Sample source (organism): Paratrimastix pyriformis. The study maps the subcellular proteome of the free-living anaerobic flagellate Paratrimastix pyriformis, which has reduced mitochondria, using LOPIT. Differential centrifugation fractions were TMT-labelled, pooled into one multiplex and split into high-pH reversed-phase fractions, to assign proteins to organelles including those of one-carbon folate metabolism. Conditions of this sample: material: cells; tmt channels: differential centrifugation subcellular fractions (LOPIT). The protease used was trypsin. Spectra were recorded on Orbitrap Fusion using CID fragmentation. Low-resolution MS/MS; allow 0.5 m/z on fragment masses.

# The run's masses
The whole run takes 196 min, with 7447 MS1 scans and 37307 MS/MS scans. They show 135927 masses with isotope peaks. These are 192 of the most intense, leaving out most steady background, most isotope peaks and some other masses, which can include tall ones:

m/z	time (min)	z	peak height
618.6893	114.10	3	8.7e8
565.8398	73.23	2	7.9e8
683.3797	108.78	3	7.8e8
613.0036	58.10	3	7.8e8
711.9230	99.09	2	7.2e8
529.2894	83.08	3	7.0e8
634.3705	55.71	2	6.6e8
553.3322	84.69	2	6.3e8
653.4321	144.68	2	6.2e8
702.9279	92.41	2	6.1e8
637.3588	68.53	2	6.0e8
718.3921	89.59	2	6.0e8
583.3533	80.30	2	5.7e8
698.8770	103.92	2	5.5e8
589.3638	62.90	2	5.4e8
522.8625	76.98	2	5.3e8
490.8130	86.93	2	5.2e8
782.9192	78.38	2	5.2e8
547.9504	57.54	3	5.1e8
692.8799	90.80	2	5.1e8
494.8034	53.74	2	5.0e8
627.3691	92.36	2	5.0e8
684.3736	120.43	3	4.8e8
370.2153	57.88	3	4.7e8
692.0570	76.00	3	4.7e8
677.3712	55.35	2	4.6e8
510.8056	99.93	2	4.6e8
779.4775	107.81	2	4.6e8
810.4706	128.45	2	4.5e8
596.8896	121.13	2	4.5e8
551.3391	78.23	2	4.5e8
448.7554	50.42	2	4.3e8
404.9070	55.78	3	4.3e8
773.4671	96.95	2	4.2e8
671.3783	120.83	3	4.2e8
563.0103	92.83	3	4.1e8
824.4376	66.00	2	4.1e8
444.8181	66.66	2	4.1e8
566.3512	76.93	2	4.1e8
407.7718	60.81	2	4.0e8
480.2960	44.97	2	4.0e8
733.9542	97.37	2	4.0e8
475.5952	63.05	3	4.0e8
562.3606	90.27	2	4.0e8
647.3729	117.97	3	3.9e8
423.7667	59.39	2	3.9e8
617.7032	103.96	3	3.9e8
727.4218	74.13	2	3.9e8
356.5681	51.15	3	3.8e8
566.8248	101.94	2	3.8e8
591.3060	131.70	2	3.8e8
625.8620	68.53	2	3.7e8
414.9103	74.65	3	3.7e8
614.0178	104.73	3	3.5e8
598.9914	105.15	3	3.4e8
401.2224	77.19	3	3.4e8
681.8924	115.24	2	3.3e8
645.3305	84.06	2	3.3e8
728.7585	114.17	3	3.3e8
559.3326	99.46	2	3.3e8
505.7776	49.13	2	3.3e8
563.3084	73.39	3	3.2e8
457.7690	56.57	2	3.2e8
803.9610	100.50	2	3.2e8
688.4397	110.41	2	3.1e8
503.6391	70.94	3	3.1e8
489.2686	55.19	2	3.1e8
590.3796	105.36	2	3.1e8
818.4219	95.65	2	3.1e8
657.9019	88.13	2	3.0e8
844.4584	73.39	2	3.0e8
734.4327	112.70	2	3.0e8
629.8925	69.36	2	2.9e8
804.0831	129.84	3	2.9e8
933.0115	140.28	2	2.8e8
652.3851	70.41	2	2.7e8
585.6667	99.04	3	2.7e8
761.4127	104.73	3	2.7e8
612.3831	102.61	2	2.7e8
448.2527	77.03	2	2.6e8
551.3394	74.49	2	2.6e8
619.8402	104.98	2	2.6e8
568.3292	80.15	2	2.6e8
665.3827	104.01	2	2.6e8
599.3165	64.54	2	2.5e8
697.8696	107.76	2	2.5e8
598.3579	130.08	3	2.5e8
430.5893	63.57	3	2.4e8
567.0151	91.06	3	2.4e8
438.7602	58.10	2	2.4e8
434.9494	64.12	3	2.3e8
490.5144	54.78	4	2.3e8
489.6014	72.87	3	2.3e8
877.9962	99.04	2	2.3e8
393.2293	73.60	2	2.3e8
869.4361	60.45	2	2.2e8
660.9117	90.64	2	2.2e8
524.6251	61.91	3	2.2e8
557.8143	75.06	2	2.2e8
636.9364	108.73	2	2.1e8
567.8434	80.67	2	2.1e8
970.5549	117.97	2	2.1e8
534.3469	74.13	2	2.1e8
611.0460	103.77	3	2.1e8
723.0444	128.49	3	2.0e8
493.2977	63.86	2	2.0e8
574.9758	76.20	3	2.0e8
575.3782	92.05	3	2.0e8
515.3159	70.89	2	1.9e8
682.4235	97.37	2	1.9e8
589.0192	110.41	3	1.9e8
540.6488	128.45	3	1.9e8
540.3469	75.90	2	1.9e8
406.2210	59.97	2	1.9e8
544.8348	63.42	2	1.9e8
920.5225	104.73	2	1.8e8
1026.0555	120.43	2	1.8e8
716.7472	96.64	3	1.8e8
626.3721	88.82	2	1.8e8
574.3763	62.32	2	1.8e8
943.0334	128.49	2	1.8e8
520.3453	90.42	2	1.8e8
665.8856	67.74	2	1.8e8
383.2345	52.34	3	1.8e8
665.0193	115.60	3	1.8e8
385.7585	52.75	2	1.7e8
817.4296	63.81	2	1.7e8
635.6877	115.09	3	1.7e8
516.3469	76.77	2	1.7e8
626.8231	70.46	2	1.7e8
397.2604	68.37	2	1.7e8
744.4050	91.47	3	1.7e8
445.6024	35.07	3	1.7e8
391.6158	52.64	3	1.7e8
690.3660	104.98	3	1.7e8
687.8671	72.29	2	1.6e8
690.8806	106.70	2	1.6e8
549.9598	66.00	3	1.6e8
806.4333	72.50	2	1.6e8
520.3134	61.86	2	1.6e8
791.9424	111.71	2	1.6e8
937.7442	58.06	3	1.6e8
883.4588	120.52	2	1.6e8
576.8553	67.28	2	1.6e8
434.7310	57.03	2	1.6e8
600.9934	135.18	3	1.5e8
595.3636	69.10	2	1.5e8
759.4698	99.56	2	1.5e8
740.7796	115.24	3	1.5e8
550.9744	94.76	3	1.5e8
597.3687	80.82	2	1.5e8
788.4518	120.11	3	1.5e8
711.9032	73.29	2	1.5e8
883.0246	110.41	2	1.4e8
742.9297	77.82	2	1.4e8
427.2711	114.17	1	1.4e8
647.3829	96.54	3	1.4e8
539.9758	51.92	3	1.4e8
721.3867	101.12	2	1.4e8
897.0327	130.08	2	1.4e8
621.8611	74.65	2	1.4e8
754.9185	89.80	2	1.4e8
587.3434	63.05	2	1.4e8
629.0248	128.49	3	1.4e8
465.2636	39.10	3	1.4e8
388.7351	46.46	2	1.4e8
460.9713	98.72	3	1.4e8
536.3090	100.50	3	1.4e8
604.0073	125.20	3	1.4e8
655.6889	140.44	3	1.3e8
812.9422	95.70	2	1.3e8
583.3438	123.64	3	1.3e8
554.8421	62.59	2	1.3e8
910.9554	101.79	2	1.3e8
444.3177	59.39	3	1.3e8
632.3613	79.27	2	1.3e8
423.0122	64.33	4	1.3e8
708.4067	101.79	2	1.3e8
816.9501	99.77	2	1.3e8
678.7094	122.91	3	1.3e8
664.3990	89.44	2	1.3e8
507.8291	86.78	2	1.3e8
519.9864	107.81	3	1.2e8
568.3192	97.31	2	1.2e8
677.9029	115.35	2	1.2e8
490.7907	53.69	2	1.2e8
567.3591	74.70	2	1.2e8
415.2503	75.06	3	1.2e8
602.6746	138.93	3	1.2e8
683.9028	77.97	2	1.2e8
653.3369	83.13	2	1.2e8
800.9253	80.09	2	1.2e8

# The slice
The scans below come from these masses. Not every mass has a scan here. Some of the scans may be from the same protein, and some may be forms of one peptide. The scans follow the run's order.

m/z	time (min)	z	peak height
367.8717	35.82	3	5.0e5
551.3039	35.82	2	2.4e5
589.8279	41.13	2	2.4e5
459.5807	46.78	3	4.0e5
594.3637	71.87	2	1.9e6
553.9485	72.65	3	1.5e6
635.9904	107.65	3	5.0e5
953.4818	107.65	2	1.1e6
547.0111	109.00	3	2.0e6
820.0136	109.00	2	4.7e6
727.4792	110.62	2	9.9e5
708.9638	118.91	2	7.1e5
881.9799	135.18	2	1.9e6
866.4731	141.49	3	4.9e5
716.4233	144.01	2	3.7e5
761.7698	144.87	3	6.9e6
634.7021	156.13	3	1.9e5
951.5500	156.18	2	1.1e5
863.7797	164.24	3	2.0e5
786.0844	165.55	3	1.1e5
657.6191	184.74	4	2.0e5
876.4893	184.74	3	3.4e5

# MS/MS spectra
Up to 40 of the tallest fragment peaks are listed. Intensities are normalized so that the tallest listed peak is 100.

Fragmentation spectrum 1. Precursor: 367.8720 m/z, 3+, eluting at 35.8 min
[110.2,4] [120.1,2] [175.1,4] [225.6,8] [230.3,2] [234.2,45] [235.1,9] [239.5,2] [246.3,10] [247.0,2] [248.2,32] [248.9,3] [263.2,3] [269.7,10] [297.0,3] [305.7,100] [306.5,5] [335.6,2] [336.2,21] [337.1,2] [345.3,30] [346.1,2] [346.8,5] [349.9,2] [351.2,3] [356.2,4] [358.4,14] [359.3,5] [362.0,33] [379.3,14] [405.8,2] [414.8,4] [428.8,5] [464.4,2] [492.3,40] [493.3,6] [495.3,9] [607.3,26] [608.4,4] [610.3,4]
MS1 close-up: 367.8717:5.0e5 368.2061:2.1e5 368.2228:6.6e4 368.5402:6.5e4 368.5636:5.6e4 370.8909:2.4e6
Sequences that fit:
- [TMT6plex]-QHDFVAR: confident
Explained peaks: y1 175.1, y2 246.3, y3 345.3, y4 492.3, y5 607.3, b1 358.4, b2 495.3, b2++ 248.2, b3 610.3, b3++ 305.7, b4++ 379.3, b5++ 428.8, b6++ 464.4, prec-H2O+++ 362.0, imm. H 110.2, imm. F 120.1, b1 isotope 359.3, y4 isotope 493.3, y5 isotope 608.4

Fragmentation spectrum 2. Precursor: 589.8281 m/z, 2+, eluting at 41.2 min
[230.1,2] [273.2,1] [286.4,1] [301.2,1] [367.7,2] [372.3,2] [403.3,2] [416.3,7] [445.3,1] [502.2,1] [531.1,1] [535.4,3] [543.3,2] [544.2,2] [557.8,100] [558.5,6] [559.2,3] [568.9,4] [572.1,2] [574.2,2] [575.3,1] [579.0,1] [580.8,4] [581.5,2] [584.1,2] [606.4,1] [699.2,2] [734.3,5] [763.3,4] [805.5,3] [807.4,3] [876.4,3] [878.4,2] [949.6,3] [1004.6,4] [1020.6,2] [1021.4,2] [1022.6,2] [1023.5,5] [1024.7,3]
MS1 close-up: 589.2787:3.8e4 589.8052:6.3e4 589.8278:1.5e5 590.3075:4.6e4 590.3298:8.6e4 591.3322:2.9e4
Sequences that fit:
- [TMT6plex]-AAYAQAAQR: probable
Explained peaks: y7 807.4, y8 878.4, b3 535.4, b4 606.4, b5 734.3, b6 805.5, b7 876.4, b8 1004.6, prec-H2O++ 580.8

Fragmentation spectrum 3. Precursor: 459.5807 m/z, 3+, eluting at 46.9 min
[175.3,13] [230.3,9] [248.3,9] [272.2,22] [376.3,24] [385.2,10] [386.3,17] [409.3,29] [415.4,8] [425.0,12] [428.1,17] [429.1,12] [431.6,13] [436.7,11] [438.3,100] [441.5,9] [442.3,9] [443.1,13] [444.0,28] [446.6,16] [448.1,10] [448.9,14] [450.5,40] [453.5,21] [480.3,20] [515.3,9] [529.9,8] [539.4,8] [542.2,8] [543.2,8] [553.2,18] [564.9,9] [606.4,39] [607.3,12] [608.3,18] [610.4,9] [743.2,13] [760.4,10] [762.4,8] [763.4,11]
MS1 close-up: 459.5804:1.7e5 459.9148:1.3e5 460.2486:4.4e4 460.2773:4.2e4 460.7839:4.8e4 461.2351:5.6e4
Sequences that fit:
- [TMT6plex]-SAAFYQAHPR: confident
Explained peaks: y1 175.3, y2 272.2, y3 409.3, y4 480.3, y5 608.3, y6++ 386.3, b4 606.4, b5++ 385.2, b8++ 553.2, b5-H2O++ 376.3, b4 isotope 607.3

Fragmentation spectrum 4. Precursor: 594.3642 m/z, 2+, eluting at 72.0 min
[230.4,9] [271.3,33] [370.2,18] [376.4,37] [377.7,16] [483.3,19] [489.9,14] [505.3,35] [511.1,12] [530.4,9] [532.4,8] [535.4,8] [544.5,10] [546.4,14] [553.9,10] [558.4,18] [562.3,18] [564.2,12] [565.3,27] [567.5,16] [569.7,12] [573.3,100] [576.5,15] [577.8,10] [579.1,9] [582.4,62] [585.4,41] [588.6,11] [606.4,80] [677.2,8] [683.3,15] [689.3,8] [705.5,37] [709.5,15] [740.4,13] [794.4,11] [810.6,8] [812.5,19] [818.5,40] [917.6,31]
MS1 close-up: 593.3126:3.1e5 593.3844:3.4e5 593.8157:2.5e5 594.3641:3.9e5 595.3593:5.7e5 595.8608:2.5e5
Sequences that fit:
- NGVVLVTEK[TMT6plex]: confident
Explained peaks: y1 376.4, y2 505.3, y3 606.4, y4 705.5, y5 818.5, y6 917.6, b3 271.3, b4 370.2, b5 483.3, b6 582.4, b7 683.3, b8 812.5, b6-NH3 565.3, b8-H2O 794.4, prec-H2O++ 585.4

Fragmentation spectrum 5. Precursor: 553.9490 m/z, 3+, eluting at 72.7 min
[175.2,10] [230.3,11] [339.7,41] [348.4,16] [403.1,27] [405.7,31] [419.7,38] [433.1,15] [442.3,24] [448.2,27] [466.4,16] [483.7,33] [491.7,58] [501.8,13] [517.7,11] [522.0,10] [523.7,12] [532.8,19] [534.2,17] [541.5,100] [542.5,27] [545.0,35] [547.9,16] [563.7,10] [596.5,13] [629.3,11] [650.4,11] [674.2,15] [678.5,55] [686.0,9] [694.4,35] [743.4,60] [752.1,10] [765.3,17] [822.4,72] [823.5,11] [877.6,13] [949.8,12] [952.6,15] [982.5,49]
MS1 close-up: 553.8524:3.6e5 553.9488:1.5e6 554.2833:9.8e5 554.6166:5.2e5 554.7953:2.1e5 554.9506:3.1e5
Sequences that fit:
- [TMT6plex]-LVVHC[Carbamidomethyl]GAC[Carbamidomethyl]MIDR: confident
Explained peaks: y1 175.2, y3 403.1, y4 534.2, y5 694.4, y6 765.3, y7 822.4, y8 982.5, y8++ 491.7, b2 442.3, b3 541.5, b4 678.5, b4++ 339.7, b5++ 419.7, b6++ 448.2, b7++ 483.7, b8++ 563.7, b9++ 629.3, b10++ 686.0, b11++ 743.4, a4 or y11-H2O++ 650.4, b3 isotope 542.5, y7 isotope 823.5

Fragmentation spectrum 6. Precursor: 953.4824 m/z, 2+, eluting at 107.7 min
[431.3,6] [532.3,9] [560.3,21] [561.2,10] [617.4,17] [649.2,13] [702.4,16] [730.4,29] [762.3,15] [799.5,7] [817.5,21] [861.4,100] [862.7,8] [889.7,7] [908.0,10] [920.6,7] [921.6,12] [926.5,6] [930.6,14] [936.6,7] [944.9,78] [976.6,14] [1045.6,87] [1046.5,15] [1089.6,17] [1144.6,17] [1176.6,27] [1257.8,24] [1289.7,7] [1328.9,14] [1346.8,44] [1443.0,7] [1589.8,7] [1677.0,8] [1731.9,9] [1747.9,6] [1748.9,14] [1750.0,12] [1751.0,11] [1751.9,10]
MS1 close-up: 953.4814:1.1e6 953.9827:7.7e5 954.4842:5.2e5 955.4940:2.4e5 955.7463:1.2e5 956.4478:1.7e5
Sequences that fit:
- [TMT6plex]-SNEGLSLDVLANC[Carbamidomethyl]ER: confident
Explained peaks: y5 649.2, y6 762.3, y7 861.4, y8 976.6, y9 1089.6, y10 1176.6, y11 1289.7, y12 1346.8, y14 1589.8, b2 431.3, b4 617.4, b5 730.4, b6 817.5, b7 930.6, b8 1045.6, b9 1144.6, b10 1257.8, b11 1328.9, b12 1443.0, b14 1731.9, b6-H2O 799.5, a3 532.3, a5 702.4, b3 or y4-H2O 560.3, prec-H2O++ 944.9, b8 isotope 1046.5

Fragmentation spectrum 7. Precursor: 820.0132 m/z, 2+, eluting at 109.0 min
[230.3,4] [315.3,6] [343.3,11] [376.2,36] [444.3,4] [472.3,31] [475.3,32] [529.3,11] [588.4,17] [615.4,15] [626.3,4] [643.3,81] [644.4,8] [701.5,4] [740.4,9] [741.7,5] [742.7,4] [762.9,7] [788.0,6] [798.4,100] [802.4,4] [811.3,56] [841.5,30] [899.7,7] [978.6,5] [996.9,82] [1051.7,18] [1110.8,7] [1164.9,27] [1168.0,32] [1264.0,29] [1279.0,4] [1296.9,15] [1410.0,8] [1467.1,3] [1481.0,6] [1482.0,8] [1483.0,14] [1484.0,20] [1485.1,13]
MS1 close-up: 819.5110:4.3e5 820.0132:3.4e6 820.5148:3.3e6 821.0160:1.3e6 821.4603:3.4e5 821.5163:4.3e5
Sequences that fit:
- [TMT6plex]-LEGNPTPLIVK[TMT6plex]: confident
Explained peaks: y1 376.2, y2 475.3, y3 588.4, y4 701.5, y5 798.4, y6 899.7, y7 996.9, y8 1110.8, y9 1168.0, y10 1296.9, b1 343.3, b2 472.3, b3 529.3, b4 643.3, b5 740.4, b6 841.5, b8 1051.7, b9 1164.9, b10 1264.0, y7-H2O 978.6, y10-H2O 1279.0, b4-NH3 626.3, a1 315.3, a2 444.3, a4 615.4, prec-H2O++ 811.3, b4 isotope 644.4

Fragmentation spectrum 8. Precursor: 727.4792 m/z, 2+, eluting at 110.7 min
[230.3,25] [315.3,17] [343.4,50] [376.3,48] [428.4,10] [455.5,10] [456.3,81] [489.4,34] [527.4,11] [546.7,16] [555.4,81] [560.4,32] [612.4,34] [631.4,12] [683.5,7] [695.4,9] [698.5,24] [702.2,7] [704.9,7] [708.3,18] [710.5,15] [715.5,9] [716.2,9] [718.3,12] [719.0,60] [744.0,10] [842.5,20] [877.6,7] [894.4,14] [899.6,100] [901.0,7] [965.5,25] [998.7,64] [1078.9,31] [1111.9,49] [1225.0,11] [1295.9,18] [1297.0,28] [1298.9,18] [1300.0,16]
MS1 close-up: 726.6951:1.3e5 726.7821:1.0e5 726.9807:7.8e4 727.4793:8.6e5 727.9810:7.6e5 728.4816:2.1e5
Sequences that fit:
- [TMT6plex]-LLVGNPAALK[TMT6plex]: confident
Explained peaks: y1 376.3, y2 489.4, y3 560.4, y4 631.4, y6 842.5, y7 899.6, y8 998.7, y9 1111.9, b1 343.4, b2 456.3, b3 555.4, b4 612.4, b7 894.4, b8 965.5, y5-H2O 710.5, b5-H2O 708.3, b7-NH3 877.6, a1 315.3, a2 428.4, a3 527.4, a5 698.5, prec-H2O++ 719.0

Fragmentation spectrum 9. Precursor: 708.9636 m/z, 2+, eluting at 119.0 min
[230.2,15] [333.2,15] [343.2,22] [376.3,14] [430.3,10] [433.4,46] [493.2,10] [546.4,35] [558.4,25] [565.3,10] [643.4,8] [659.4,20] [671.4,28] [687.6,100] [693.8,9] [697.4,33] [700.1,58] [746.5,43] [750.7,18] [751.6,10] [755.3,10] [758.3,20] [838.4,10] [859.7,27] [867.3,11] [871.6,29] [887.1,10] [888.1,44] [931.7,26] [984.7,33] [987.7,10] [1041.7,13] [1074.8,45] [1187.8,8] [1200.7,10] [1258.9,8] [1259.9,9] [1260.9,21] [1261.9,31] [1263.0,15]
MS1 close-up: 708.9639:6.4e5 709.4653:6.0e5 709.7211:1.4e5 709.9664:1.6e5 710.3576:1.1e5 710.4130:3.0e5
Sequences that fit:
- [TMT6plex]-LSQLSLLGK[TMT6plex]: confident
Explained peaks: y1 376.3, y2 433.4, y3 546.4, y4 659.4, y5 746.5, y6 859.7, y7 987.7, y8 1074.8, b1 343.2, b2 430.3, b3 558.4, b4 671.4, b6 871.6, b7 984.7, b8 1041.7, prec-H2O++ 700.1

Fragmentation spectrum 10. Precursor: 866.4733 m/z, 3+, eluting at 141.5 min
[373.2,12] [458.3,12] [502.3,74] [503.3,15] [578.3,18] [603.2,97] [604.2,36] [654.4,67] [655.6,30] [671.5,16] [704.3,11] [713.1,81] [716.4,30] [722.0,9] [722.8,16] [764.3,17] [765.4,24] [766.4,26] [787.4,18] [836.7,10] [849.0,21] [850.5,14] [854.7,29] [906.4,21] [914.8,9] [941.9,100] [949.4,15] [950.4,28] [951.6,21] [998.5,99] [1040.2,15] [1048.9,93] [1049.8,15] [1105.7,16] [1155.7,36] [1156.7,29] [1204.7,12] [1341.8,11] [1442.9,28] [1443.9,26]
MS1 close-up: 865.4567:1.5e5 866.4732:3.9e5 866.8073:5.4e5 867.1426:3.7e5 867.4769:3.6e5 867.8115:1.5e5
Sequences that fit:
- [TMT6plex]-EVPVPVQFDTTPSALALTPTER: probable
Explained peaks: y4 502.3, y5 603.2, y6 716.4, y7 787.4, y11 1155.7, y11++ 578.3, b2 458.3, b4 654.4, b6 850.5, b10 1341.8, b10++ 671.5, b11 1442.9, b11++ 722.0, b15++ 906.4, b16++ 941.9, b17++ 998.5, b18++ 1048.9, b11-H2O++ 713.1, y4 isotope 503.3, y5 isotope 604.2, y11 isotope 1156.7, b11 isotope 1443.9

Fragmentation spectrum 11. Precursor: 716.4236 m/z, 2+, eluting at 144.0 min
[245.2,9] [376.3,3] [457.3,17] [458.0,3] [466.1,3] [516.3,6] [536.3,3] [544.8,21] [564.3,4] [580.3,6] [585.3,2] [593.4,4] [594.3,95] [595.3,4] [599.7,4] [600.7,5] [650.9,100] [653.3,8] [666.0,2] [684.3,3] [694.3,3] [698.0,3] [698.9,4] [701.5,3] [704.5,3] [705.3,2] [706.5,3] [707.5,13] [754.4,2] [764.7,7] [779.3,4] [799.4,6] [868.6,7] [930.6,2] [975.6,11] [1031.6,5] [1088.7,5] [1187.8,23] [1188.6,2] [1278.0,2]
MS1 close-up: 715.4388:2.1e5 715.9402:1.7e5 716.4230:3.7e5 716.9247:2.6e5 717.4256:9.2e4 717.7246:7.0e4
Sequences that fit:
- [TMT6plex]-AGVPVTNYGVLL: confident
Explained peaks: y2 245.2, y5 564.3, y7 779.3, y9 975.6, b3 457.3, b5 653.3, b6 754.4, b7 868.6, b8 1031.6, b9 1088.7, b10 1187.8, b4-H2O 536.3, prec-H2O++ 707.5, b10 isotope 1188.6

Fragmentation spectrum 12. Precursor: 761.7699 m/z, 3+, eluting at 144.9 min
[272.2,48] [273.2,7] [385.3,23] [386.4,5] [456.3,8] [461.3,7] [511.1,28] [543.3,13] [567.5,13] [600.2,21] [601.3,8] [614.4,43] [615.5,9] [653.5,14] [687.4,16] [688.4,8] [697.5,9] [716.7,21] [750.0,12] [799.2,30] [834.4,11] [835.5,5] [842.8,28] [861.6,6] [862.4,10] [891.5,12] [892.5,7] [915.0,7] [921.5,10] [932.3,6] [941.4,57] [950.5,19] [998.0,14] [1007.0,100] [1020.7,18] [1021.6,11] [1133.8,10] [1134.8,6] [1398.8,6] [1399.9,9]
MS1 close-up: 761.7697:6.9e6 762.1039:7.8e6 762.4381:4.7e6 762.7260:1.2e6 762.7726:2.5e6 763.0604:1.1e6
Sequences that fit: unknown

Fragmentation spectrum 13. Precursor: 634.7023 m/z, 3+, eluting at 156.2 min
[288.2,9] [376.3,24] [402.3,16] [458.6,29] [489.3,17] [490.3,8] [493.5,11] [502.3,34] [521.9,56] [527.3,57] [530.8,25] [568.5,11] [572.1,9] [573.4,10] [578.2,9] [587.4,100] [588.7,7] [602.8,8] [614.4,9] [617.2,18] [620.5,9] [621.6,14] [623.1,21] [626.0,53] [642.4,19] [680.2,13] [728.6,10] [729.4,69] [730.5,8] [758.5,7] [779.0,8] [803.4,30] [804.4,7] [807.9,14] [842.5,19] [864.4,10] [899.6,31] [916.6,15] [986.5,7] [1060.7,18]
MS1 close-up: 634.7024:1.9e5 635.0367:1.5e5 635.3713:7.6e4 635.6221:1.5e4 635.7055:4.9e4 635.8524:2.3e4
Sequences that fit:
- [TMT6plex]-LEFLALSGISDPAALR: confident
Explained peaks: y2 288.2, y5 527.3, y6 642.4, y7 729.4, y8 842.5, y9 899.6, y10 986.5, b5 803.4, b5++ 402.3, b6 916.6, b7++ 502.3, b8 1060.7, b8++ 530.8, b9++ 587.4, b14++ 807.9, b15++ 864.4, b8-H2O++ 521.9, y7 isotope 730.5, b5 isotope 804.4

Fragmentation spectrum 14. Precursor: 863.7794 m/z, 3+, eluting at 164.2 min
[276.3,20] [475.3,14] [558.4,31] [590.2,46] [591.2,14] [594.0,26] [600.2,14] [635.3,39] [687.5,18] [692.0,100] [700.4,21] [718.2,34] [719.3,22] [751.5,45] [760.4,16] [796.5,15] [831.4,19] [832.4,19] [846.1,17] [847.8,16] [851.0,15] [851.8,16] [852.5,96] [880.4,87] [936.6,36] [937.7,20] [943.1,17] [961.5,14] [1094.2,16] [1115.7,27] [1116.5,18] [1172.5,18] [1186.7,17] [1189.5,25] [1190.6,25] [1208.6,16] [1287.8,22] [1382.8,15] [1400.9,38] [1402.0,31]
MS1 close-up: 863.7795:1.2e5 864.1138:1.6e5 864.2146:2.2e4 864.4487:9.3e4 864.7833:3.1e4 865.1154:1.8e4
Sequences that fit:
- [TMT6plex]-ESQLAEDIATITQEIQDAQTR: confident
Explained peaks: y2 276.3, y4 475.3, y5 590.2, y6 718.2, y7 831.4, y10 1189.5, y15++ 851.8, b4 687.5, b8 1115.7, b8++ 558.4, b9 1186.7, b9++ 594.0, b10 1287.8, b11 1400.9, b12++ 751.5, b14++ 880.4, b15++ 936.6, y6-H2O 700.4, y17-H2O++ 943.1, b10-H2O++ 635.3, b11-H2O 1382.8, b11-H2O++ 692.0, y5 isotope 591.2, b8 isotope 1116.5, b11 isotope 1402.0

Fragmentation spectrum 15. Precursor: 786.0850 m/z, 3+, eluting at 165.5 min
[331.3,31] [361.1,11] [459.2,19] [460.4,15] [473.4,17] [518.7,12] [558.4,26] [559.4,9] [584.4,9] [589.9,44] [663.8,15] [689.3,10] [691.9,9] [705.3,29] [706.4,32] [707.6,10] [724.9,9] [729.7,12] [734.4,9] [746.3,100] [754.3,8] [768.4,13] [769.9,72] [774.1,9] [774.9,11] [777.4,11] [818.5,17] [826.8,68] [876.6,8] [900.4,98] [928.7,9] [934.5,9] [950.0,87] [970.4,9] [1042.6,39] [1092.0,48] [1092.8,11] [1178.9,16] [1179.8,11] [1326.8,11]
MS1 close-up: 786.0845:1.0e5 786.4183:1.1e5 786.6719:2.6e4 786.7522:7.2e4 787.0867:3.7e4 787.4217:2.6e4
Sequences that fit:
- [TMT6plex]-TTLALFC[Carbamidomethyl]AAC[Carbamidomethyl]EALFVQGVR: probable
Explained peaks: y4 459.2, y5 558.4, y6 705.3, y7 818.5, b5 729.7, b6 876.6, b11++ 734.4, b12++ 769.9, b13++ 826.8, b14++ 900.4, b18++ 1092.0, y3 or b1 331.3, y10++ or b9++ 589.9, b9 or y10 1178.9, y5 isotope 559.4

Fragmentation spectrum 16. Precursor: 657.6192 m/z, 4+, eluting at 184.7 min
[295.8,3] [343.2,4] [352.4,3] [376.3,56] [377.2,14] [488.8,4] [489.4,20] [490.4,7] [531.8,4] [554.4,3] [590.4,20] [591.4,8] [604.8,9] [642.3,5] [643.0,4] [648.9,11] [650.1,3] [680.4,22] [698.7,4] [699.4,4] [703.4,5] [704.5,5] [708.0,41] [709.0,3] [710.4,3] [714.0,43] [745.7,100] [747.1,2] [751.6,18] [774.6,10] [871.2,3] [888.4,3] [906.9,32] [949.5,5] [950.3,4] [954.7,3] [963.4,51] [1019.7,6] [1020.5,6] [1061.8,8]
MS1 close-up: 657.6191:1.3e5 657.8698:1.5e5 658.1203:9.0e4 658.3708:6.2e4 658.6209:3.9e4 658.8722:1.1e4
Sequences that fit:
- [TMT6plex]-FNPDMDIEDAIHIAILTLK[TMT6plex]: confident
Explained peaks: y1 376.3, y2 489.4, y3 590.4, y3++ 295.8, b4 703.4, b6 949.5, b11++ 745.7, b13++ 871.2, b14++ 906.9, b16++ 1019.7, y12-H2O++ 774.6, b10-H2O++ 680.4, b15++ or y15++ 963.4, y2 isotope 490.4, y3 isotope 591.4

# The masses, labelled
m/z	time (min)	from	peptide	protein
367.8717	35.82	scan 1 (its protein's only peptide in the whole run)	[TMT6plex]-QHDFVAR	Uncharacterized protein (A0ABQ8UQ11) (rests on one peptide)
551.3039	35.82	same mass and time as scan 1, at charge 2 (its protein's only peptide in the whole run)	[TMT6plex]-QHDFVAR	Uncharacterized protein (A0ABQ8UQ11) (rests on one peptide)
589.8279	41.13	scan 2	[TMT6plex]-AAYAQAAQR	Tubulin-folding cofactor E (A0ABQ8UWW8)
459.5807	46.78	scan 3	[TMT6plex]-SAAFYQAHPR	Tubulin-folding cofactor E (A0ABQ8UWW8)
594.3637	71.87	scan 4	NGVVLVTEK[TMT6plex]	Proteasome subunit alpha type (A0ABQ8UUW4)
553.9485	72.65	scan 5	[TMT6plex]-LVVHC[Carbamidomethyl]GAC[Carbamidomethyl]MIDR	Hydrogenase maturase HydF (M4QSK6)
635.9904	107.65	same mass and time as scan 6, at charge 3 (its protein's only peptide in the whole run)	[TMT6plex]-SNEGLSLDVLANC[Carbamidomethyl]ER	Microtubule-associated protein (A0ABQ8UH79) (rests on one peptide)
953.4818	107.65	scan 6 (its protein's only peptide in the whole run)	[TMT6plex]-SNEGLSLDVLANC[Carbamidomethyl]ER	Microtubule-associated protein (A0ABQ8UH79) (rests on one peptide)
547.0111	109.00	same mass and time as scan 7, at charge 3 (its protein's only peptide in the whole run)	[TMT6plex]-LEGNPTPLIVK[TMT6plex]	RNA-binding protein BRN1 (A0ABQ8UYZ0) (rests on one peptide)
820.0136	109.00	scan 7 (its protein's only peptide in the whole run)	[TMT6plex]-LEGNPTPLIVK[TMT6plex]	RNA-binding protein BRN1 (A0ABQ8UYZ0) (rests on one peptide)
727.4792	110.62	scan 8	[TMT6plex]-LLVGNPAALK[TMT6plex]	Cilia- and flagella-associated protein 57 (A0ABQ8UP30)
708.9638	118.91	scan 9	[TMT6plex]-LSQLSLLGK[TMT6plex]	Uncharacterized protein (A0ABQ8UPF3)
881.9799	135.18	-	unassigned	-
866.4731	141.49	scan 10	[TMT6plex]-EVPVPVQFDTTPSALALTPTER	Cilia- and flagella-associated protein 57 (A0ABQ8UP30)
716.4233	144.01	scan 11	[TMT6plex]-AGVPVTNYGVLL	Hydrogenase maturase HydF (M4QSK6)
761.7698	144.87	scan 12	unassigned	-
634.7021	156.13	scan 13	[TMT6plex]-LEFLALSGISDPAALR	Uncharacterized protein (A0ABQ8UPF3)
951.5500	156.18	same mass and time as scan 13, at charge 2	[TMT6plex]-LEFLALSGISDPAALR	Uncharacterized protein (A0ABQ8UPF3)
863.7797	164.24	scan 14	[TMT6plex]-ESQLAEDIATITQEIQDAQTR	Cilia- and flagella-associated protein 57 (A0ABQ8UP30)
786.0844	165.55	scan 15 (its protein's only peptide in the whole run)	[TMT6plex]-TTLALFC[Carbamidomethyl]AAC[Carbamidomethyl]EALFVQGVR	Mannosyltransferase (A0ABQ8UB77) (rests on one peptide)
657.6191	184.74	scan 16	[TMT6plex]-FNPDMDIEDAIHIAILTLK[TMT6plex]	Proteasome subunit alpha type (A0ABQ8UUW4)
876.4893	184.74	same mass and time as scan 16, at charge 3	[TMT6plex]-FNPDMDIEDAIHIAILTLK[TMT6plex]	Proteasome subunit alpha type (A0ABQ8UUW4)

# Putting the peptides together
- Scans 2 and 3: 2 peptides of Tubulin-folding cofactor E (PAPYR_195, A0ABQ8UWW8). These scans cover residues 378-387 and 552-560 of its 561 residues.
- Scans 4 and 16: 2 peptides of Proteasome subunit alpha type (PAPYR_948, A0ABQ8UUW4). These scans cover residues 42-50 and 179-197 of its 237 residues.
- Scans 5 and 11: 2 peptides of Hydrogenase maturase HydF (M4QSK6). These scans cover residues 490-501 and 514-525 of its 548 residues.
- Scans 8, 10 and 14: 3 peptides of Cilia- and flagella-associated protein 57 (PAPYR_3217, A0ABQ8UP30). These scans cover residues 645-666, 883-903 and 1164-1173 of its 1497 residues.
- Scans 9 and 13: 2 peptides of Uncharacterized protein (PAPYR_2931, A0ABQ8UPF3). These scans cover residues 263-278 and 448-456 of its 735 residues.